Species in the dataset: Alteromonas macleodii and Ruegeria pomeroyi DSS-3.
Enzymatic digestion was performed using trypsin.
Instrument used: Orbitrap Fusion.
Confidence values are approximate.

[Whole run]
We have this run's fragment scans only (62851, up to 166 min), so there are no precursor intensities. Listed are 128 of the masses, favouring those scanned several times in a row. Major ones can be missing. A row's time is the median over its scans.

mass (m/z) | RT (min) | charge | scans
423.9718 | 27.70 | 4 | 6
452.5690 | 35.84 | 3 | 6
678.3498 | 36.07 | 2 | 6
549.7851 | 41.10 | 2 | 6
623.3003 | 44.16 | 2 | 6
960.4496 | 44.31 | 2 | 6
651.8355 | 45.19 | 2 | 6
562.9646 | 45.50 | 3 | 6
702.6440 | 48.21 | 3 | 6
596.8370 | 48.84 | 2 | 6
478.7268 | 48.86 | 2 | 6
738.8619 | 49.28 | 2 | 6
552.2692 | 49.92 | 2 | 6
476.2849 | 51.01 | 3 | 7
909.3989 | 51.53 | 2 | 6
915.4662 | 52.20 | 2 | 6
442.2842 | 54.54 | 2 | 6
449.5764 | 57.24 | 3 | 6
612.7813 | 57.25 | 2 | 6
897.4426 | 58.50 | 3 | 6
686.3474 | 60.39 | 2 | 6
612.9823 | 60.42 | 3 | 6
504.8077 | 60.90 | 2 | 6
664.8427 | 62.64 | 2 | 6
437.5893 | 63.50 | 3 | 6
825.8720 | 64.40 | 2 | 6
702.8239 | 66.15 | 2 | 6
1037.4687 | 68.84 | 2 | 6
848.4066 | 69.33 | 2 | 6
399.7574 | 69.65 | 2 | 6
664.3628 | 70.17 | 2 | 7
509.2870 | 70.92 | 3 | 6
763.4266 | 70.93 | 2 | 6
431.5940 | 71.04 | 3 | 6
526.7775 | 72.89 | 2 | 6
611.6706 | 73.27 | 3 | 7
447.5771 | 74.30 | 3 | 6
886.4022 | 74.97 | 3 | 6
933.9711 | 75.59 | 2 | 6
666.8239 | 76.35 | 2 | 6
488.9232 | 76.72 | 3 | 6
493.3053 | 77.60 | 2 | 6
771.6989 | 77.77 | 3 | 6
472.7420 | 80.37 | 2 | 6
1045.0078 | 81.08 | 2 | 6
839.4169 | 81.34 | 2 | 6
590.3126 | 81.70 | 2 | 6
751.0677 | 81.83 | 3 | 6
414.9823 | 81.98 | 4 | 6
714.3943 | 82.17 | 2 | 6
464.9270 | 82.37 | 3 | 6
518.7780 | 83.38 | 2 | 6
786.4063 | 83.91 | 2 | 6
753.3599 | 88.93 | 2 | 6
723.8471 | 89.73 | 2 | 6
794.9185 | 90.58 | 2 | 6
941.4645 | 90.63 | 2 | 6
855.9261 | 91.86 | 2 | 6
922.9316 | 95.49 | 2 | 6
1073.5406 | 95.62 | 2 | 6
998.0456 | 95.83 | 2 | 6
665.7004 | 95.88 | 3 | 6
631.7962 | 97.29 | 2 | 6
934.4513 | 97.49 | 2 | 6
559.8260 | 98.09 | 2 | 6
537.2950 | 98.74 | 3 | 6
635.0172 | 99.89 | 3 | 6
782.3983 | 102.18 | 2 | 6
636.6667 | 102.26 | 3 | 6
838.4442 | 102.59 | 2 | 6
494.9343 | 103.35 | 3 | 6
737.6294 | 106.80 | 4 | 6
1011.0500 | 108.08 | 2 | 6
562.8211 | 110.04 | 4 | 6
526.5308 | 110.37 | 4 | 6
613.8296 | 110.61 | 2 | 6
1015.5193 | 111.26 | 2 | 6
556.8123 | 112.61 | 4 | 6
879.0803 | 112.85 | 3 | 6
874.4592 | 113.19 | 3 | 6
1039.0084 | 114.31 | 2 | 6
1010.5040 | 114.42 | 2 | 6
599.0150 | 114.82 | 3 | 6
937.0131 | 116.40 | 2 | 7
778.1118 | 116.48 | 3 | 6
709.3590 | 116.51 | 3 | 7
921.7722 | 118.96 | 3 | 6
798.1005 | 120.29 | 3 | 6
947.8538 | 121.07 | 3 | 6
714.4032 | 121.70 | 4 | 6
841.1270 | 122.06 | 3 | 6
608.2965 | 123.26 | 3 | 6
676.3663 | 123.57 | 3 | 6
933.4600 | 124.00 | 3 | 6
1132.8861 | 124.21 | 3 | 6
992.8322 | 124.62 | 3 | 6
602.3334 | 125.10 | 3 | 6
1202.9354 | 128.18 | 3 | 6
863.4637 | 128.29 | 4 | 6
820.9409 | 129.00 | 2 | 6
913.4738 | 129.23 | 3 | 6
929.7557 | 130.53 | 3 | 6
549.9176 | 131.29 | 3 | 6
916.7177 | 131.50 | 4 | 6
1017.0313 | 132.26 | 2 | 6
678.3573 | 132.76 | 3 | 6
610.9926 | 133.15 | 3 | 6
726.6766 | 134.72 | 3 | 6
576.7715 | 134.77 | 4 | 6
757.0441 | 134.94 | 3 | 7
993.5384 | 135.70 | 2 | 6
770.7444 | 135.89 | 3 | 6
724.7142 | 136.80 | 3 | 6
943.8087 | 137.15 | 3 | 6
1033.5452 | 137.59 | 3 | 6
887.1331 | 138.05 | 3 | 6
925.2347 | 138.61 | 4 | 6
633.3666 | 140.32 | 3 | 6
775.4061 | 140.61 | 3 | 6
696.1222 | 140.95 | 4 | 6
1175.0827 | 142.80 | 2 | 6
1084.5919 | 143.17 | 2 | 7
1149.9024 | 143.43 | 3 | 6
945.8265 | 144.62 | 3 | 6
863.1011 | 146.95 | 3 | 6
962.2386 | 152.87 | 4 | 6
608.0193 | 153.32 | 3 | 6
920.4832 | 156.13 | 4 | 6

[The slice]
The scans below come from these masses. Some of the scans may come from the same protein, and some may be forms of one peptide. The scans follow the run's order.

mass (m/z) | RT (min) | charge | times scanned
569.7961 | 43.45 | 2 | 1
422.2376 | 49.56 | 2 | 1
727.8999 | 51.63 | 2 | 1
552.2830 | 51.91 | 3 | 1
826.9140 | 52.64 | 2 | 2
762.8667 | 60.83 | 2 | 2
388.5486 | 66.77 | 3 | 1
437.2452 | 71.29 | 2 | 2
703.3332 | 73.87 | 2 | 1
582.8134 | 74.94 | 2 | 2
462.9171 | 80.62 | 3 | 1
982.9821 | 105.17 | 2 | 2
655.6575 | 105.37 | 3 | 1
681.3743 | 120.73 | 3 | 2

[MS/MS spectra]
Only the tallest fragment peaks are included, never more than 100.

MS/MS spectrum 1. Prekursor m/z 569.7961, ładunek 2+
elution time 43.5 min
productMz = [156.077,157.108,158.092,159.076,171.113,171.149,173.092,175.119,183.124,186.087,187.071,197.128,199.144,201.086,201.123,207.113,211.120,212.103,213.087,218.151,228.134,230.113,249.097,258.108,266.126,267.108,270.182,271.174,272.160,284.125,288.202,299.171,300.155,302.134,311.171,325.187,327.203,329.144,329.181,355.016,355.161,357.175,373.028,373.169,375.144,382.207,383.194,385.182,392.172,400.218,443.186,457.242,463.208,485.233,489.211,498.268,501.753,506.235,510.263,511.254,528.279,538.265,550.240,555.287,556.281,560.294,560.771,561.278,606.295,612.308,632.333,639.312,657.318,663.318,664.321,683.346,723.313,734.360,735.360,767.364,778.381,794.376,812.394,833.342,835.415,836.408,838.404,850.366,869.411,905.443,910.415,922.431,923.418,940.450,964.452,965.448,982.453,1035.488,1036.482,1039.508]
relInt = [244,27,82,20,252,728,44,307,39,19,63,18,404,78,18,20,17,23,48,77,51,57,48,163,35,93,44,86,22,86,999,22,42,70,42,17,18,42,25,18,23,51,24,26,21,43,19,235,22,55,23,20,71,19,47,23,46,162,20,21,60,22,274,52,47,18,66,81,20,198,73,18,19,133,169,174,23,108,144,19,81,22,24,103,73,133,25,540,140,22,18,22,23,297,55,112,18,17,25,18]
Peak labels: 175.119 is y(1) +R; 212.103 is b(2) +NP; 311.171 is b(3) +V; 382.207 is b(4) +A; 510.263 is b(5) +Q; 157.108 is y(1)-H2O; 158.092 is y(1)-NH3; 400.218 is y(3)-NH3; 561.278 is parent-NH3²⁺
Top candidate: NPVAQPDLER
Assignment confidence: high

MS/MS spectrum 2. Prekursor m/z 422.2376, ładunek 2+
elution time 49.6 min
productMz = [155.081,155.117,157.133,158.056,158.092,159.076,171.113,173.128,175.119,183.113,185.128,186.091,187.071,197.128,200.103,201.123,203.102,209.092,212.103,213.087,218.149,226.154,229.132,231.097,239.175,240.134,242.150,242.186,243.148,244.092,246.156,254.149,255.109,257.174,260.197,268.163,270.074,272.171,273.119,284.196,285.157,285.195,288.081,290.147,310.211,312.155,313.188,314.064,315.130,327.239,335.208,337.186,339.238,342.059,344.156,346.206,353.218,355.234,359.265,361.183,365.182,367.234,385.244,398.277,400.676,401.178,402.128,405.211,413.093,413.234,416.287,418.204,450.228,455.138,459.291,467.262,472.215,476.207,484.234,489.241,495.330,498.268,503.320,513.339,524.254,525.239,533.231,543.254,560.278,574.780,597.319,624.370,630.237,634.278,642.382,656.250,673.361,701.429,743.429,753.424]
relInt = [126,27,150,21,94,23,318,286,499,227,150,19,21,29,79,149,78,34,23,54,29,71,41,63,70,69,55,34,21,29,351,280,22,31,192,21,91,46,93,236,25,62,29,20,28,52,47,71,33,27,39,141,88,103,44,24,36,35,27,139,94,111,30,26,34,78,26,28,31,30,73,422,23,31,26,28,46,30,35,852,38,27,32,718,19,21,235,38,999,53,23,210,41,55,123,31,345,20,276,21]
Peak labels: 175.119 is y(1) +R; 290.147 is y(2) +D; 361.183 is y(3) +A; 418.204 is y(4) +G; 489.241 is y(5) +A; 560.278 is y(6) +A; 673.361 is y(7) +L; 337.186 is y(7)²⁺; 171.113 is b(2) +GL; 284.196 is b(3) +L; 355.234 is b(4) +A; 158.092 is y(1)-NH3; 273.119 is y(2)-NH3; 344.156 is y(3)-NH3; 401.178 is y(4)-NH3; 472.215 is y(5)-NH3; 543.254 is y(6)-NH3; 327.239 is a(4); 413.234 is parent-H2O²⁺; 157.133 is LA-CO internal; 159.076 is AD-CO internal; 185.128 is LA internal; 187.071 is AD internal; 200.103 is AAG internal; 244.092 is GAD internal; 313.188 is LAAG internal; 315.130 is AGAD internal
Top candidate: GLLAAGADR
Assignment confidence: very high
Probable second peptide in the scan: VTEPGVLK (2+), giving 201.123 is b(2); 260.197 is y(2); 359.265 is y(3); 416.287 is y(4); 513.339 is y(5); 642.382 is y(6); 743.429 is y(7)

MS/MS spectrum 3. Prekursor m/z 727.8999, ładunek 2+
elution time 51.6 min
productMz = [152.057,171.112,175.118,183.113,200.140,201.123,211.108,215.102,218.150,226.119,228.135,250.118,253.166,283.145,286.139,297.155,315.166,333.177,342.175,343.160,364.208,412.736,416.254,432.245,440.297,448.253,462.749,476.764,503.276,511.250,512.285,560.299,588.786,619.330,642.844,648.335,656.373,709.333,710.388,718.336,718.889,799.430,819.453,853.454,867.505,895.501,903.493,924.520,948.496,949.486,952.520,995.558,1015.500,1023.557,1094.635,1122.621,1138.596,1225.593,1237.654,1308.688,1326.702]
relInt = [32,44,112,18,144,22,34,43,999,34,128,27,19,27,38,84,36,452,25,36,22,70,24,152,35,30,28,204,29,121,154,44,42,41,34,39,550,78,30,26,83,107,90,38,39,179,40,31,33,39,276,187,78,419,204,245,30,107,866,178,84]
Peak labels: 218.150 is y(2) +AK; 333.177 is y(3) +D; 432.245 is y(4) +V; 503.276 is y(5) +A; 560.299 is y(6) +G; 799.430 is y(9) +APA; 1015.500 is y(11) +TD; 642.844 is y(13)²⁺ +LR; 171.112 is b(2) +VA; 440.297 is b(4) +LR; 656.373 is b(6) +TD; 364.208 is b(7)²⁺ +A; 412.736 is b(8)²⁺ +P; 895.501 is b(9) +A; 448.253 is b(9)²⁺; 952.520 is b(10) +G; 476.764 is b(10)²⁺; 1023.557 is b(11) +A; 512.285 is b(11)²⁺; 1122.621 is b(12) +V; 1237.654 is b(13) +D; 619.330 is b(13)²⁺; 1308.688 is b(14) +A; 200.140 is y(2)-H2O; 201.123 is y(2)-NH3; 315.166 is y(3)-H2O; 710.388 is b(7)-NH3; 867.505 is a(9); 924.520 is a(10); 995.558 is a(11); 1094.635 is a(12); 718.889 is parent-H2O²⁺; 215.102 is VD internal; 226.119 is PAG internal; 286.139 is AVD internal; 297.155 is APAG internal; 343.160 is GAVD internal; 511.250 is PAGAVD internal
Top candidate: VALRTDAPAGAVDAK
Assignment confidence: very high
Probable second peptide in the scan: VQNYEGVC[+57.0215]ISRK (2+), giving 228.135 is b(2); 342.175 is b(3); 819.453 is y(7); 948.496 is y(8); 1225.593 is y(10)

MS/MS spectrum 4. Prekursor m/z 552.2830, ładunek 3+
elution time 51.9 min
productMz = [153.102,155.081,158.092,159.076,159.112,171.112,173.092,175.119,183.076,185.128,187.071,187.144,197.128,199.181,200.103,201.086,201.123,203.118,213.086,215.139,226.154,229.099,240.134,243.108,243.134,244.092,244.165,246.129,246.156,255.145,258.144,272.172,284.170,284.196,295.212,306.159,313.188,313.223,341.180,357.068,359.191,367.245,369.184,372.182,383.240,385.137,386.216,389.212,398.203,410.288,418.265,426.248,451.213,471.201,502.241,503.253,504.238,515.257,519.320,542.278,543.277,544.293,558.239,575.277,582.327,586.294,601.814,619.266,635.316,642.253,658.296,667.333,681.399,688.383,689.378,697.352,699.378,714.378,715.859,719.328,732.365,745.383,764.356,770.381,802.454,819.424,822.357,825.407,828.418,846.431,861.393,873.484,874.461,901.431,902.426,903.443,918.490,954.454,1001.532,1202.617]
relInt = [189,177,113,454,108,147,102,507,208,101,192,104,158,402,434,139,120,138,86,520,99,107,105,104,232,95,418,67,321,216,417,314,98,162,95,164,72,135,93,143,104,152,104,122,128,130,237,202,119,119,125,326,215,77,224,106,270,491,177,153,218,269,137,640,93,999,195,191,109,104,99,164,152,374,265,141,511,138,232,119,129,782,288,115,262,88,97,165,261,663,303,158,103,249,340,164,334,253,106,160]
Peak labels: 175.119 is y(1) +R; 272.172 is y(2) +P; 386.216 is y(3) +N; 515.257 is y(4) +E; 586.294 is y(5) +A; 699.378 is y(6) +L; 828.418 is y(7) +E; 313.223 is b(3) +KAI; 582.327 is b(6) +GPD; 697.352 is b(7) +D; 825.407 is b(8) +Q; 954.454 is b(9) +E; 158.092 is y(1)-NH3; 255.145 is y(2)-NH3; 369.184 is y(3)-NH3; 295.212 is b(3)-H2O; 385.137 is GPDD internal
Top candidate: KAIGPDDQELAENPR picked at isotope +2
Assignment confidence: very high

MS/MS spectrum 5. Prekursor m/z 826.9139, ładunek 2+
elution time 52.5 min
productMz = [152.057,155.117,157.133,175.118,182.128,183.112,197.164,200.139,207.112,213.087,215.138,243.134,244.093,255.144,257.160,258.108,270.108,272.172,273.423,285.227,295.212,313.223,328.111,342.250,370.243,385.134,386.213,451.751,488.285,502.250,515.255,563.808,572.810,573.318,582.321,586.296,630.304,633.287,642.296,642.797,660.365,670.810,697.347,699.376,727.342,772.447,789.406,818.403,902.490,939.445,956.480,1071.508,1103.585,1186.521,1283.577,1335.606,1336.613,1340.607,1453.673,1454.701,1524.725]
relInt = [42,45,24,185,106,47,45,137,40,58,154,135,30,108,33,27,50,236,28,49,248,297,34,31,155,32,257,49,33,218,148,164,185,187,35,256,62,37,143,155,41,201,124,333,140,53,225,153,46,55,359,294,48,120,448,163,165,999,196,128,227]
Peak labels: 175.118 is y(1) +R; 272.172 is y(2) +P; 386.213 is y(3) +N; 515.255 is y(4) +E; 586.296 is y(5) +A; 699.376 is y(6) +L; 956.480 is y(8) +QE; 1071.508 is y(9) +D; 1186.521 is y(10) +D; 1283.577 is y(11) +P; 642.296 is y(11)²⁺; 1340.607 is y(12) +G; 670.810 is y(12)²⁺; 1453.673 is y(13) +I; 727.342 is y(13)²⁺; 1524.725 is y(14) +A; 200.139 is b(2) +KA; 313.223 is b(3) +I; 370.243 is b(4) +G; 582.321 is b(6) +PD; 697.347 is b(7) +D; 255.144 is y(2)-NH3; 939.445 is y(8)-NH3; 633.287 is y(11)-H2O²⁺; 182.128 is b(2)-H2O; 183.112 is b(2)-NH3; 295.212 is b(3)-H2O; 285.227 is a(3); 342.250 is a(4); 818.403 is parent-NH3²⁺; 213.087 is PD internal; 215.138 is EL-CO internal; 243.134 is EL internal; 244.093 is DQ internal; 258.108 is QE internal; 270.108 is GPD internal; 328.111 is PDD internal; 385.134 is GPDD internal; 642.797 is y(11)²⁺ iso1
Top candidate: KAIGPDDQELAENPR
Assignment confidence: very high

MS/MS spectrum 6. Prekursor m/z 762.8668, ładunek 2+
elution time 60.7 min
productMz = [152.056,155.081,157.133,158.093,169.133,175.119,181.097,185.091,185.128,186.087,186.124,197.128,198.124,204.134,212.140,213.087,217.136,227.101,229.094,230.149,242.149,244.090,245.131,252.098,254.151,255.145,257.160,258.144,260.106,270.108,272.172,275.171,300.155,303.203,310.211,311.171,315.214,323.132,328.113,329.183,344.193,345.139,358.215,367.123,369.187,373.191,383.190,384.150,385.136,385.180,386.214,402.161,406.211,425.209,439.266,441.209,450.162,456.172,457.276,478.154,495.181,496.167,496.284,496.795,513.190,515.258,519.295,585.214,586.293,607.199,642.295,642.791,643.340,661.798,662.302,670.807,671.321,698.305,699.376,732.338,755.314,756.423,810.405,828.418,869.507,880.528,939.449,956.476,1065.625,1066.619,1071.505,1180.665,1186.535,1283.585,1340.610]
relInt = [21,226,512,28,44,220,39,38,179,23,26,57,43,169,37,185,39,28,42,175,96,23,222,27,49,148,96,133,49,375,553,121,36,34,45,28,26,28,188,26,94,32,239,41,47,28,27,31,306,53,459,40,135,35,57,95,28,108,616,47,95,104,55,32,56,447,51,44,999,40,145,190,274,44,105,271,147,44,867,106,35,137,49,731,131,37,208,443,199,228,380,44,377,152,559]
Compared with scan 5, this peptide measures about 128.09 Da lighter. The peaks in common include that scan's y(6), y(8), y(9), y(10), y(11), y(11)²⁺, y(12) and y(12)²⁺. Moved by the same mass: scan 5's b(3) to 185.128 (b(2) here), b(4) to 242.149 (b(3) here).
Peak labels: 175.119 is y(1) +R; 272.172 is y(2) +P; 386.214 is y(3) +N; 515.258 is y(4) +E; 586.293 is y(5) +A; 699.376 is y(6) +L; 828.418 is y(7) +E; 956.476 is y(8) +Q; 1071.505 is y(9) +D; 1186.535 is y(10) +D; 1283.585 is y(11) +P; 642.295 is y(11)²⁺; 1340.610 is y(12) +G; 670.807 is y(12)²⁺; 185.128 is b(2) +AI; 242.149 is b(3) +G; 939.449 is b(9); 158.093 is y(1)-NH3; 255.145 is y(2)-NH3; 369.187 is y(3)-NH3; 810.405 is y(7)-H2O; 661.798 is y(12)-H2O²⁺; 662.302 is y(12)-NH3²⁺; 157.133 is a(2); 155.081 is GP internal; 185.091 is PD-CO internal; 213.087 is PD internal; 270.108 is GPD internal; 328.113 is PDD internal; 383.190 is IGPD internal; 385.136 is GPDD internal; 456.172 is PDDQ internal; 585.214 is PDDQE internal; 642.791 is y(11)²⁺ iso1
Top candidate: AIGPDDQELAENPR
Assignment confidence: very high
Probable second peptide in the scan: TKNNPVLIGEPGVGK (2+), giving 204.134 is y(2); 230.149 is b(2); 303.203 is y(3); 344.193 is b(3); 457.276 is y(5); 643.340 is y(7); 756.423 is y(8); 869.507 is y(9); 880.528 is b(8); 1065.625 is y(11)

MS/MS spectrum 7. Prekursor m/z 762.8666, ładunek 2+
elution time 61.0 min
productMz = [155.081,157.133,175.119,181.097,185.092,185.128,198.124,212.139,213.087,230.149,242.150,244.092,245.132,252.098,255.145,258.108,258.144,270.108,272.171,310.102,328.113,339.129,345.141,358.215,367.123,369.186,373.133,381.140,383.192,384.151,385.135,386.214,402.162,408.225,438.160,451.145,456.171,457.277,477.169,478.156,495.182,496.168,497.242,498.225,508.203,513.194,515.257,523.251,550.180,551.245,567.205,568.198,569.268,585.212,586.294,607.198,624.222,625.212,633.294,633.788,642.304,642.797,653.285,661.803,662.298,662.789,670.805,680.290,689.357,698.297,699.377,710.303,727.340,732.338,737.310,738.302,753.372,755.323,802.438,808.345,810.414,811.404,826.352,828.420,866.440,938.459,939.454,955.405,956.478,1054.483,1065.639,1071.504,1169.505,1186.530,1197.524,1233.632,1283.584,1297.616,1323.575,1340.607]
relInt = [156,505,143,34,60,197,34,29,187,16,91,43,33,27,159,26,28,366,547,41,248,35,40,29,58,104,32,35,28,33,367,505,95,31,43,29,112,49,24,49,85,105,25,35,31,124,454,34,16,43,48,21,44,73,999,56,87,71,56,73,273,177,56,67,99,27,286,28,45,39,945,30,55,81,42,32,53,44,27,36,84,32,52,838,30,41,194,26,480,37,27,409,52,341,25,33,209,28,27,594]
The same precursor as scan 6 and at about the same time. Recurring here: that scan's y(6), y(7), y(8), y(9), y(10), y(11), y(12) and y(12)²⁺.
Peak labels: 175.119 is y(1) +R; 272.171 is y(2) +P; 386.214 is y(3) +N; 515.257 is y(4) +E; 586.294 is y(5) +A; 699.377 is y(6) +L; 828.420 is y(7) +E; 956.478 is y(8) +Q; 1071.504 is y(9) +D; 1186.530 is y(10) +D; 1283.584 is y(11) +P; 1340.607 is y(12) +G; 670.805 is y(12)²⁺; 185.128 is b(2) +AI; 242.150 is b(3) +G; 826.352 is b(8); 255.145 is y(2)-NH3; 369.186 is y(3)-NH3; 497.242 is y(4)-H2O; 498.225 is y(4)-NH3; 569.268 is y(5)-NH3; 810.414 is y(7)-H2O; 938.459 is y(8)-H2O; 1054.483 is y(9)-NH3; 1169.505 is y(10)-NH3; 633.294 is y(11)-H2O²⁺; 633.788 is y(11)-NH3²⁺; 1323.575 is y(12)-NH3; 661.803 is y(12)-H2O²⁺; 662.298 is y(12)-NH3²⁺; 551.245 is b(6)-H2O; 680.290 is b(7)-NH3; 808.345 is b(8)-H2O; 157.133 is a(2); 155.081 is GP internal; 185.092 is PD-CO internal; 213.087 is PD internal; 244.092 is DQ internal; 258.108 is QE internal; 270.108 is GPD internal; 328.113 is PDD internal; 373.133 is DQE internal; 383.192 is IGPD internal; 385.135 is GPDD internal; 456.171 is PDDQ internal; 585.212 is PDDQE internal; 698.297 is PDDQEL internal
Top candidate: AIGPDDQELAENPR
Assignment confidence: very high

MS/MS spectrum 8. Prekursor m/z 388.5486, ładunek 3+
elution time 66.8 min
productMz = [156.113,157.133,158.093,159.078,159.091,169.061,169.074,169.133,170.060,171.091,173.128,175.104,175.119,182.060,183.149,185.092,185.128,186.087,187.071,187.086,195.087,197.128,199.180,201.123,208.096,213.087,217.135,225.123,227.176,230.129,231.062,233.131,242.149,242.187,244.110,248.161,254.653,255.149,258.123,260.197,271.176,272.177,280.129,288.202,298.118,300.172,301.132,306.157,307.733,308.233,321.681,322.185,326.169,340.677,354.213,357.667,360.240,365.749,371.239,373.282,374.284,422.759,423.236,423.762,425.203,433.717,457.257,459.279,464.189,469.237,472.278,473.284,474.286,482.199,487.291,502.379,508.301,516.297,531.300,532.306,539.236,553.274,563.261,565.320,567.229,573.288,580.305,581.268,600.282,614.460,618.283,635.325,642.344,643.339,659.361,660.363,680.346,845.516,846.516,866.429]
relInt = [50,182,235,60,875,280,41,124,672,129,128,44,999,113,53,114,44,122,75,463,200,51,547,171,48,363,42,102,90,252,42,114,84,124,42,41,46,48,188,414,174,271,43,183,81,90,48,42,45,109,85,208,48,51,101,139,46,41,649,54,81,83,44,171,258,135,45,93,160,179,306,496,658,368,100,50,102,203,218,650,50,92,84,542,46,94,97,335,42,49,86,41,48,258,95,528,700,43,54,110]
Peak labels: 175.119 is y(1) +R; 371.239 is y(3) +PV; 508.301 is y(4) +H; 254.653 is y(4)²⁺; 565.320 is y(5) +G; 680.346 is y(6) +D; 340.677 is y(6)²⁺; 866.429 is y(7) +W; 433.717 is y(7)²⁺; 469.237 is y(8)²⁺ +A; 227.176 is b(2) +II; 158.093 is y(1)-NH3; 354.213 is y(3)-NH3; 425.203 is y(7)-NH3²⁺; 199.180 is a(2); 159.091 is imm. W
Top candidate: IIAWDGHPVR
Assignment confidence: very high

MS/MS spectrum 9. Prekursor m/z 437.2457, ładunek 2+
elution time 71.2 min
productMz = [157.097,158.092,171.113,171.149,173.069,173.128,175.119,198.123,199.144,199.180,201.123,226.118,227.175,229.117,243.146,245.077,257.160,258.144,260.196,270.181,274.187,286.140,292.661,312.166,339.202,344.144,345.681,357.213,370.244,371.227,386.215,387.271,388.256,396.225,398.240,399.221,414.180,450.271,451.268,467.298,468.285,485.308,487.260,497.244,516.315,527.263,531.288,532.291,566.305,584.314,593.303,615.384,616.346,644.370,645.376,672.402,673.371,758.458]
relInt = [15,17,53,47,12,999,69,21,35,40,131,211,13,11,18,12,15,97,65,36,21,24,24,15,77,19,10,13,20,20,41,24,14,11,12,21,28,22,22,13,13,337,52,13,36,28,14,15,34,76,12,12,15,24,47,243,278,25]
Peak labels: 260.196 is y(2) +LK; 388.256 is y(3) +Q; 485.308 is y(4) +P; 616.346 is y(5) +M; 673.371 is y(6) +G; 201.123 is b(2) +SI; 258.144 is b(3) +G; 370.244 is y(3)-H2O; 371.227 is y(3)-NH3; 467.298 is y(4)-H2O; 468.285 is y(4)-NH3; 173.128 is a(2); 171.113 is IG internal; 198.123 is PQ-CO internal; 226.118 is PQ internal; 339.202 is PQL internal; 414.180 is GMPQ internal
Top candidate: SIGMPQLK
Assignment confidence: very high

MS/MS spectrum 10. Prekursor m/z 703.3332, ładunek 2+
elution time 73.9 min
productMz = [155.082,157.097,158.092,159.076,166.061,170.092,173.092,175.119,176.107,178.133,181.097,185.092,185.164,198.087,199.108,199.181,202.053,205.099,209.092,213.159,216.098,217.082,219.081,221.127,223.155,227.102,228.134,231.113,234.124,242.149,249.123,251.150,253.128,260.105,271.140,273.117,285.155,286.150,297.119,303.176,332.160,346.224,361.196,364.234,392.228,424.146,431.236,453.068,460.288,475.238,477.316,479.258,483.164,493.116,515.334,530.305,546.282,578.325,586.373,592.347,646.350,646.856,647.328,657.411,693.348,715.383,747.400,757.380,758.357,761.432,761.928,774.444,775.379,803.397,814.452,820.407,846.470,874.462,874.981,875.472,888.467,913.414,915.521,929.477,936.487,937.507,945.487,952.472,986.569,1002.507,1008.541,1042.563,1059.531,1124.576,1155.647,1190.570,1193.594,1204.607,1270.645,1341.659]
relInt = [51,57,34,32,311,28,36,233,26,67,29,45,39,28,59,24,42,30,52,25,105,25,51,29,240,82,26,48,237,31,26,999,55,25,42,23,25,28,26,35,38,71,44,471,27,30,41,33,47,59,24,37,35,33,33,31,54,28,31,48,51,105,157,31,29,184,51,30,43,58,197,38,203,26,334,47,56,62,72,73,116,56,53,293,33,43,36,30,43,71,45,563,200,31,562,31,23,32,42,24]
Peak labels: 175.119 is y(1) +R; 361.196 is y(2) +W; 475.238 is y(3) +N; 546.282 is y(4) +A; 647.328 is y(5) +T; 775.379 is y(6) +Q; 888.467 is y(7) +L; 1002.507 is y(8) +N; 1059.531 is y(9) +G; 1190.570 is y(10) +M; 216.098 is b(3) +GGT; 158.092 is y(1)-NH3; 757.380 is y(6)-H2O; 758.357 is y(6)-NH3; 198.087 is b(3)-H2O; 913.414 is b(10)-H2O
Top candidate: GGTMGNLQTANWR
Assignment confidence: very high
Probable second peptide in the scan: IHILDVGQVQQR (2+), giving 251.150 is b(2); 303.176 is y(2); 364.234 is b(3); 431.236 is y(3); 477.316 is b(4); 530.305 is y(4); 592.347 is b(5); 715.383 is y(6); 814.452 is y(7); 929.477 is y(8); 1042.563 is y(9); 1155.647 is y(10)

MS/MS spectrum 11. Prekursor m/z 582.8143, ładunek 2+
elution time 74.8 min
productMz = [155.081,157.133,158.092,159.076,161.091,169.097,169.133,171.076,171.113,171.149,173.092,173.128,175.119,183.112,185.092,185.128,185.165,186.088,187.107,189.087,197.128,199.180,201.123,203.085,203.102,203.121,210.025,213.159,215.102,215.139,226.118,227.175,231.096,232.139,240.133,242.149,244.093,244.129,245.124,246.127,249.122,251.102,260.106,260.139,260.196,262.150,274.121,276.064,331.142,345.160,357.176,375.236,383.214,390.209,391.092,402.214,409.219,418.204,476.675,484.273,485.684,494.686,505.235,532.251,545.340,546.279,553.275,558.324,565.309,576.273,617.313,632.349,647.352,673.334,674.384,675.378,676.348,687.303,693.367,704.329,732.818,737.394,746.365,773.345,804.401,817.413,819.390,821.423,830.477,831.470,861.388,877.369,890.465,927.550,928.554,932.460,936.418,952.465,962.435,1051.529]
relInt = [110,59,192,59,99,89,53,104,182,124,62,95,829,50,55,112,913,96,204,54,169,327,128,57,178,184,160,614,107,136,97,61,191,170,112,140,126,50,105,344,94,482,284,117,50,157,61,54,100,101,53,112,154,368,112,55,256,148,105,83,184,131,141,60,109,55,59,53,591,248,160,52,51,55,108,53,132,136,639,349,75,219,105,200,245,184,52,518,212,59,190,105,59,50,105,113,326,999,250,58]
Peak labels: 175.119 is y(1) +R; 262.150 is y(2) +S; 409.219 is y(3) +F; 565.309 is y(5) +GV; 693.367 is y(6) +Q; 821.423 is y(7) +Q; 952.465 is y(8) +M; 1051.529 is y(9) +V; 213.159 is b(2) +LV; 158.092 is y(1)-NH3; 245.124 is y(2)-NH3; 804.401 is y(7)-NH3; 402.214 is y(7)-H2O²⁺; 185.165 is a(2)
Top candidate: LVMQQGVFSR
Assignment confidence: very high
Probable second peptide in the scan: QITVDC[+57.0215]DVIQADGGTR (3+), giving 242.149 is b(2); 390.209 is y(4); 505.235 is y(5); 576.273 is y(6); 704.329 is y(7); 817.413 is y(8)

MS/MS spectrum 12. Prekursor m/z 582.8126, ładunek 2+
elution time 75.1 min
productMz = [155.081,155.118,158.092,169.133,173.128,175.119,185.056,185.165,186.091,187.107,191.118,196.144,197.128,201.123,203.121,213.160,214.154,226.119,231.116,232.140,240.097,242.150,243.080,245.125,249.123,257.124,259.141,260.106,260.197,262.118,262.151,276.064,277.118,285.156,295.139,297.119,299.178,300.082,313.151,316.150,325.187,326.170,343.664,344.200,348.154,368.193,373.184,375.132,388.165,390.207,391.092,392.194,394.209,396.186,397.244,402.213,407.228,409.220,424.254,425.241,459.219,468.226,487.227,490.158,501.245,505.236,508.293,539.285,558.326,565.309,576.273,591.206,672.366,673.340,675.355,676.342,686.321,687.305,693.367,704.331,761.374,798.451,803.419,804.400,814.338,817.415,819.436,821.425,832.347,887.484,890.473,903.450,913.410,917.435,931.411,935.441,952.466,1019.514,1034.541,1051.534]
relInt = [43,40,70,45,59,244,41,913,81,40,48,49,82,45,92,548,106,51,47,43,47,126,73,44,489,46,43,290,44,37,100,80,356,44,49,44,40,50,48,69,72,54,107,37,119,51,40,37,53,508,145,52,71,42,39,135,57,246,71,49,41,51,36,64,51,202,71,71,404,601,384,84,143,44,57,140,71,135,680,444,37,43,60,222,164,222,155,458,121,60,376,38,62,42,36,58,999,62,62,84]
The same precursor as scan 11 and at about the same time. The peaks in common include scan 11's y(1), y(2), y(3), y(5), y(6), y(7), y(8) and y(9).
Peak labels: 175.119 is y(1) +R; 262.151 is y(2) +S; 409.220 is y(3) +F; 565.309 is y(5) +GV; 693.367 is y(6) +Q; 821.425 is y(7) +Q; 952.466 is y(8) +M; 1051.534 is y(9) +V; 213.160 is b(2) +LV; 344.200 is b(3) +M; 158.092 is y(1)-NH3; 245.125 is y(2)-NH3; 392.194 is y(3)-NH3; 675.355 is y(6)-H2O; 676.342 is y(6)-NH3; 803.419 is y(7)-H2O; 804.400 is y(7)-NH3; 402.213 is y(7)-H2O²⁺; 935.441 is y(8)-NH3; 468.226 is y(8)-NH3²⁺; 185.165 is a(2); 203.121 is VM-CO internal; 231.116 is VM internal; 257.124 is QQ internal; 260.106 is MQ internal; 285.156 is QGV internal; 388.165 is MQQ internal
Top candidate: LVMQQGVFSR
Assignment confidence: very high
Probable second peptide in the scan: QITVDC[+57.0215]DVIQADGGTR (3+), giving 242.150 is b(2); 390.207 is y(4); 505.236 is y(5); 576.273 is y(6); 704.331 is y(7); 817.415 is y(8); 832.347 is b(7)

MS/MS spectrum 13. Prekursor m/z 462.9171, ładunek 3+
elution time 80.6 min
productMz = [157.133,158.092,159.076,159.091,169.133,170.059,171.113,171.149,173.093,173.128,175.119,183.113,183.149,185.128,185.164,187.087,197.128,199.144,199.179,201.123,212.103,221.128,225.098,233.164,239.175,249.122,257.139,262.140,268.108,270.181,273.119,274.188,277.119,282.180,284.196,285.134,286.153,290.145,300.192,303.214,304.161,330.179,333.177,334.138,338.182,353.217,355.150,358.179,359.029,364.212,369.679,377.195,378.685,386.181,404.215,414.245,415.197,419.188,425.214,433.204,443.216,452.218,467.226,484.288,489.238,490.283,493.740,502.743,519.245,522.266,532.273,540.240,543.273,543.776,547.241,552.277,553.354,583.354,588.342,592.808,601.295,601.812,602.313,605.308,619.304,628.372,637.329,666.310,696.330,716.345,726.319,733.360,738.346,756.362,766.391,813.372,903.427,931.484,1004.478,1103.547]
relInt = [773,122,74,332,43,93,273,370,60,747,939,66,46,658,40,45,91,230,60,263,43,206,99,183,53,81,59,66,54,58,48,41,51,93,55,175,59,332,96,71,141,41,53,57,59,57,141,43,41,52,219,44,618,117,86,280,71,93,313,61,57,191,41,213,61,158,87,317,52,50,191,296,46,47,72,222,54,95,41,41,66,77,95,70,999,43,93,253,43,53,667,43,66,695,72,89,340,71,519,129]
Peak labels: 175.119 is y(1) +R; 290.145 is y(2) +D; 419.188 is y(3) +E; 532.273 is y(4) +I; 619.304 is y(5) +S; 756.362 is y(6) +H; 378.685 is y(6)²⁺; 903.427 is y(7) +F; 452.218 is y(7)²⁺; 1004.478 is y(8) +T; 502.743 is y(8)²⁺; 1103.547 is y(9) +V; 552.277 is y(9)²⁺; 601.812 is y(10)²⁺ +V; 637.329 is y(11)²⁺ +A; 185.128 is b(2) +LA; 284.196 is b(3) +V; 158.092 is y(1)-NH3; 273.119 is y(2)-NH3; 601.295 is y(5)-H2O; 738.346 is y(6)-H2O; 369.679 is y(6)-H2O²⁺; 443.216 is y(7)-H2O²⁺; 493.740 is y(8)-H2O²⁺; 543.273 is y(9)-H2O²⁺; 592.808 is y(10)-H2O²⁺; 157.133 is a(2); 171.113 is AV internal; 171.149 is VV-CO internal; 173.128 is VT-CO internal; 183.113 is VT-H2O internal; 199.144 is VV internal; 201.123 is VT internal; 221.128 is TF-CO internal; 225.098 is HS internal; 249.122 is TF internal; 257.139 is FH-CO internal; 270.181 is AVV internal; 282.180 is VVT-H2O internal; 285.134 is FH internal; 300.192 is VVT internal; 338.182 is HSI internal; 386.181 is TFH internal; 467.226 is HSIE internal; 543.776 is y(9)-H2O²⁺ iso1; 602.313 is y(10)²⁺ iso1
Top candidate: LAVVTFHSIEDR
Assignment confidence: very high

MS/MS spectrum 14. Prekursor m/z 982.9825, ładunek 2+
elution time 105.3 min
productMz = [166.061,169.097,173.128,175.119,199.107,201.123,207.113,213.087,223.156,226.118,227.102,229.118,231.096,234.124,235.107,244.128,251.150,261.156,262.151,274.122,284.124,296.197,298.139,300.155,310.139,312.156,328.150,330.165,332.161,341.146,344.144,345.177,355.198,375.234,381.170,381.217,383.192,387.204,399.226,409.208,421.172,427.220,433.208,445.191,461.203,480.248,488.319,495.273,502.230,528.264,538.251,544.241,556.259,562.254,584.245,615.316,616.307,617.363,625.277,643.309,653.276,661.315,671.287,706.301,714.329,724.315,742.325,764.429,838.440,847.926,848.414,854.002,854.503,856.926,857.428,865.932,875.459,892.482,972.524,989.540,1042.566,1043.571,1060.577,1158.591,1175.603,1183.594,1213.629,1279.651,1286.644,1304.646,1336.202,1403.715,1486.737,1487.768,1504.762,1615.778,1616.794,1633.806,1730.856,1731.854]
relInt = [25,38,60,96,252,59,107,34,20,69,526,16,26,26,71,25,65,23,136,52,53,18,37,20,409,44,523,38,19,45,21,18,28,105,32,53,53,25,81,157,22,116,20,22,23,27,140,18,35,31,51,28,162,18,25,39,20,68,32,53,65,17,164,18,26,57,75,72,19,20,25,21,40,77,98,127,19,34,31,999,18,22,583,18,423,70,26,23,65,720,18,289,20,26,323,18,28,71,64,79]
Peak labels: 175.119 is y(1) +R; 262.151 is y(2) +S; 375.234 is y(3) +L; 488.319 is y(4) +L; 617.363 is y(5) +E; 764.429 is y(6) +F; 892.482 is y(7) +Q; 989.540 is y(8) +P; 495.273 is y(8)²⁺; 1060.577 is y(9) +A; 1175.603 is y(10) +D; 1304.646 is y(11) +E; 1403.715 is y(12) +V; 1504.762 is y(13) +T; 1633.806 is y(14) +E; 1730.856 is y(15) +P; 865.932 is y(15)²⁺; 235.107 is b(2) +YA; 332.161 is b(3) +P; 461.203 is b(4) +E; 562.254 is b(5) +T; 661.315 is b(6) +V; 875.459 is y(7)-NH3; 1042.566 is y(9)-H2O; 1286.644 is y(11)-H2O; 856.926 is y(15)-H2O²⁺; 544.241 is b(5)-H2O; 643.309 is b(6)-H2O; 207.113 is a(2); 433.208 is a(4); 169.097 is AP internal; 173.128 is TV-CO internal; 199.107 is PE-CO internal; 201.123 is TV internal; 213.087 is ET-H2O internal; 226.118 is PQ internal; 227.102 is PE internal; 229.118 is VE internal; 231.096 is ET internal; 284.124 is DAP internal; 298.139 is APE internal; 310.139 is PET-H2O internal; 312.156 is ETV-H2O internal; 328.150 is PET internal; 330.165 is ETV internal; 344.144 is VED internal; 427.220 is PETV internal; 445.191 is TVED internal; 502.230 is PQFE internal; 556.259 is PETVE internal; 615.316 is PQFEL internal; 671.287 is PETVED internal; 857.428 is y(15)-H2O²⁺ iso1; 1043.571 is y(9)-H2O iso1; 1731.854 is y(15) iso1
Top candidate: YAPETVEDAPQFELLSR
Assignment confidence: very high

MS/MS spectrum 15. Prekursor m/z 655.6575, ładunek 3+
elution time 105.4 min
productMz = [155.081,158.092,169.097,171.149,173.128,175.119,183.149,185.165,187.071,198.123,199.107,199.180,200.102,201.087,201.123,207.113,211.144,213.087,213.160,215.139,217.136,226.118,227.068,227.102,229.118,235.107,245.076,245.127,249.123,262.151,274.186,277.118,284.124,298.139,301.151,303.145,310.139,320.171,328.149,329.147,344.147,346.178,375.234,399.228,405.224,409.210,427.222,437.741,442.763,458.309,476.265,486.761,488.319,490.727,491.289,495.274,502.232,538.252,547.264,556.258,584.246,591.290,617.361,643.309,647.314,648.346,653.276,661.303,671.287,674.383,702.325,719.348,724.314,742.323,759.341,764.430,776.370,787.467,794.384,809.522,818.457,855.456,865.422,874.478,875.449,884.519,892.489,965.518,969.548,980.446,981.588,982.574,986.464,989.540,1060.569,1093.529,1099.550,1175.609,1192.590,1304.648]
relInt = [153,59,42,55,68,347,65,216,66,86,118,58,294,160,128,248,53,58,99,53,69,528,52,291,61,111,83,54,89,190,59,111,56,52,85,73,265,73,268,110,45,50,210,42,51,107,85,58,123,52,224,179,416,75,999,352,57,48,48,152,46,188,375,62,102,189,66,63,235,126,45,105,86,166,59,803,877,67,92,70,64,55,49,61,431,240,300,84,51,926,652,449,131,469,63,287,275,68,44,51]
Same neutral mass as scan 14, at another charge and at about the same time. The peaks in common include scan 14's y(5), y(6), y(7), y(8), y(8)²⁺, y(9), y(10) and y(11).
Peak labels: 175.119 is y(1) +R; 262.151 is y(2) +S; 375.234 is y(3) +L; 488.319 is y(4) +L; 617.361 is y(5) +E; 764.430 is y(6) +F; 892.489 is y(7) +Q; 989.540 is y(8) +P; 495.274 is y(8)²⁺; 1060.569 is y(9) +A; 1175.609 is y(10) +D; 1304.648 is y(11) +E; 235.107 is b(2) +YA; 158.092 is y(1)-NH3; 245.127 is y(2)-NH3; 874.478 is y(7)-H2O; 437.741 is y(7)-H2O²⁺; 486.761 is y(8)-NH3²⁺; 643.309 is b(6)-H2O; 207.113 is a(2); 284.124 is DAP internal; 298.139 is APE internal; 310.139 is PET-H2O internal; 328.149 is PET internal; 344.147 is VED internal; 502.232 is PQFE internal; 556.258 is PETVE internal; 671.287 is PETVED internal
Top candidate: YAPETVEDAPQFELLSR
Assignment confidence: very high

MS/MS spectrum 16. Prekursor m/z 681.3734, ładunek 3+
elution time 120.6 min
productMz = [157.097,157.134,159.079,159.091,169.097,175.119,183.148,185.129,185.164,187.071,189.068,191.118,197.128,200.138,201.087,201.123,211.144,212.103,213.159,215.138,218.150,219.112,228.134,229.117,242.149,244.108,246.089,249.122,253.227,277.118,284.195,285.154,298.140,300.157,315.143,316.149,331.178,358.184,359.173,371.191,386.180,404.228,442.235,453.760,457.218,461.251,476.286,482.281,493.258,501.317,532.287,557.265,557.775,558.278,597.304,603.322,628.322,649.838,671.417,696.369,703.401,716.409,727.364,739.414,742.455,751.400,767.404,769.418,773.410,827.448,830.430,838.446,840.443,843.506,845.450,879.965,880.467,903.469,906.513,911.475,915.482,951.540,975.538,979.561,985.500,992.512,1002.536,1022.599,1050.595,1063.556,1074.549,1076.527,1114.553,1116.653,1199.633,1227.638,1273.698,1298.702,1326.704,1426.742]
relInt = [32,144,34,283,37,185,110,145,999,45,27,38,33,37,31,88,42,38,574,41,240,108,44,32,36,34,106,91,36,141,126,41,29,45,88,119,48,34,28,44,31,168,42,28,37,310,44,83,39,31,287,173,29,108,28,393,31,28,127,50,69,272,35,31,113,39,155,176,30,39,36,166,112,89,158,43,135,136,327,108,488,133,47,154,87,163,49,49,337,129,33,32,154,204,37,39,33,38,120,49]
Peak labels: 218.150 is y(2) +AK; 404.228 is y(3) +W; 461.251 is y(4) +G; 532.287 is y(5) +A; 603.322 is y(6) +A; 716.409 is y(7) +L; 845.450 is y(8) +E; 992.512 is y(9) +F; 1063.556 is y(10) +A; 1273.698 is y(12) +PL; 830.430 is y(15)²⁺ +DRD; 879.965 is y(16)²⁺ +V; 915.482 is y(17)²⁺ +A; 213.159 is b(2) +VI; 284.195 is b(3) +A; 769.418 is b(7); 979.561 is b(9) +PL; 1050.595 is b(10) +A; 1326.704 is b(12) +FE; 200.138 is y(2)-H2O; 201.123 is y(2)-NH3; 827.448 is y(8)-H2O; 185.164 is a(2); 1022.599 is a(10); 1298.702 is a(12); 157.134 is IA-CO internal; 183.148 is PL-CO internal; 185.129 is IA internal; 191.118 is AF-CO internal; 211.144 is PL internal; 219.112 is AF internal; 244.108 is GW internal; 249.122 is FE-CO internal; 277.118 is FE internal; 315.143 is AGW internal; 386.180 is AAGW internal; 159.091 is imm. W
Top candidate: VIAVDRDPLAFELAAGWAK
Assignment confidence: very high

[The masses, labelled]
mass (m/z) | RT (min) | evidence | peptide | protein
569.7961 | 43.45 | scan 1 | NPVAQPDLER | Multicopper oxidase (Q5LVK8)
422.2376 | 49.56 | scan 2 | GLLAAGADR | rsmH
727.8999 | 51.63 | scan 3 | VALRTDAPAGAVDAK | rsmH
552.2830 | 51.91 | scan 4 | KAIGPDDQELAENPR picked at isotope +2 | rsmH
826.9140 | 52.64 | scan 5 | KAIGPDDQELAENPR | rsmH
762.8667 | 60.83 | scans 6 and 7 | AIGPDDQELAENPR | rsmH
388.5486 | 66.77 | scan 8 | IIAWDGHPVR | Multicopper oxidase (Q5LVK8)
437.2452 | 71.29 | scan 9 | SIGMPQLK | rsmH
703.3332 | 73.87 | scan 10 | GGTMGNLQTANWR | Multicopper oxidase (Q5LVK8)
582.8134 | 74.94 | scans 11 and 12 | LVMQQGVFSR | rsmH
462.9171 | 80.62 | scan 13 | LAVVTFHSIEDR | rsmH
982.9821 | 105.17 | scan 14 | YAPETVEDAPQFELLSR | rsmH
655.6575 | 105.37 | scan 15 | YAPETVEDAPQFELLSR | rsmH
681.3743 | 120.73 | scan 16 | VIAVDRDPLAFELAAGWAK | rsmH

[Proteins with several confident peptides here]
- Scans 1, 8 and 10: 3 peptides of Multicopper oxidase (SPO0692, Q5LVK8). These scans cover residues 186-198, 235-244 and 315-324 of its 461 residues.
- Scans 2, 3, 4, 5, 6, 7, 9, 11, 12, 13, 14, 15 and 16: 9 peptides of Ribosomal RNA small subunit methyltransferase H (rsmH, Q5LU79). These scans cover residues 45-72, 78-87, 236-247, 266-297 and 305-327 of its 331 residues.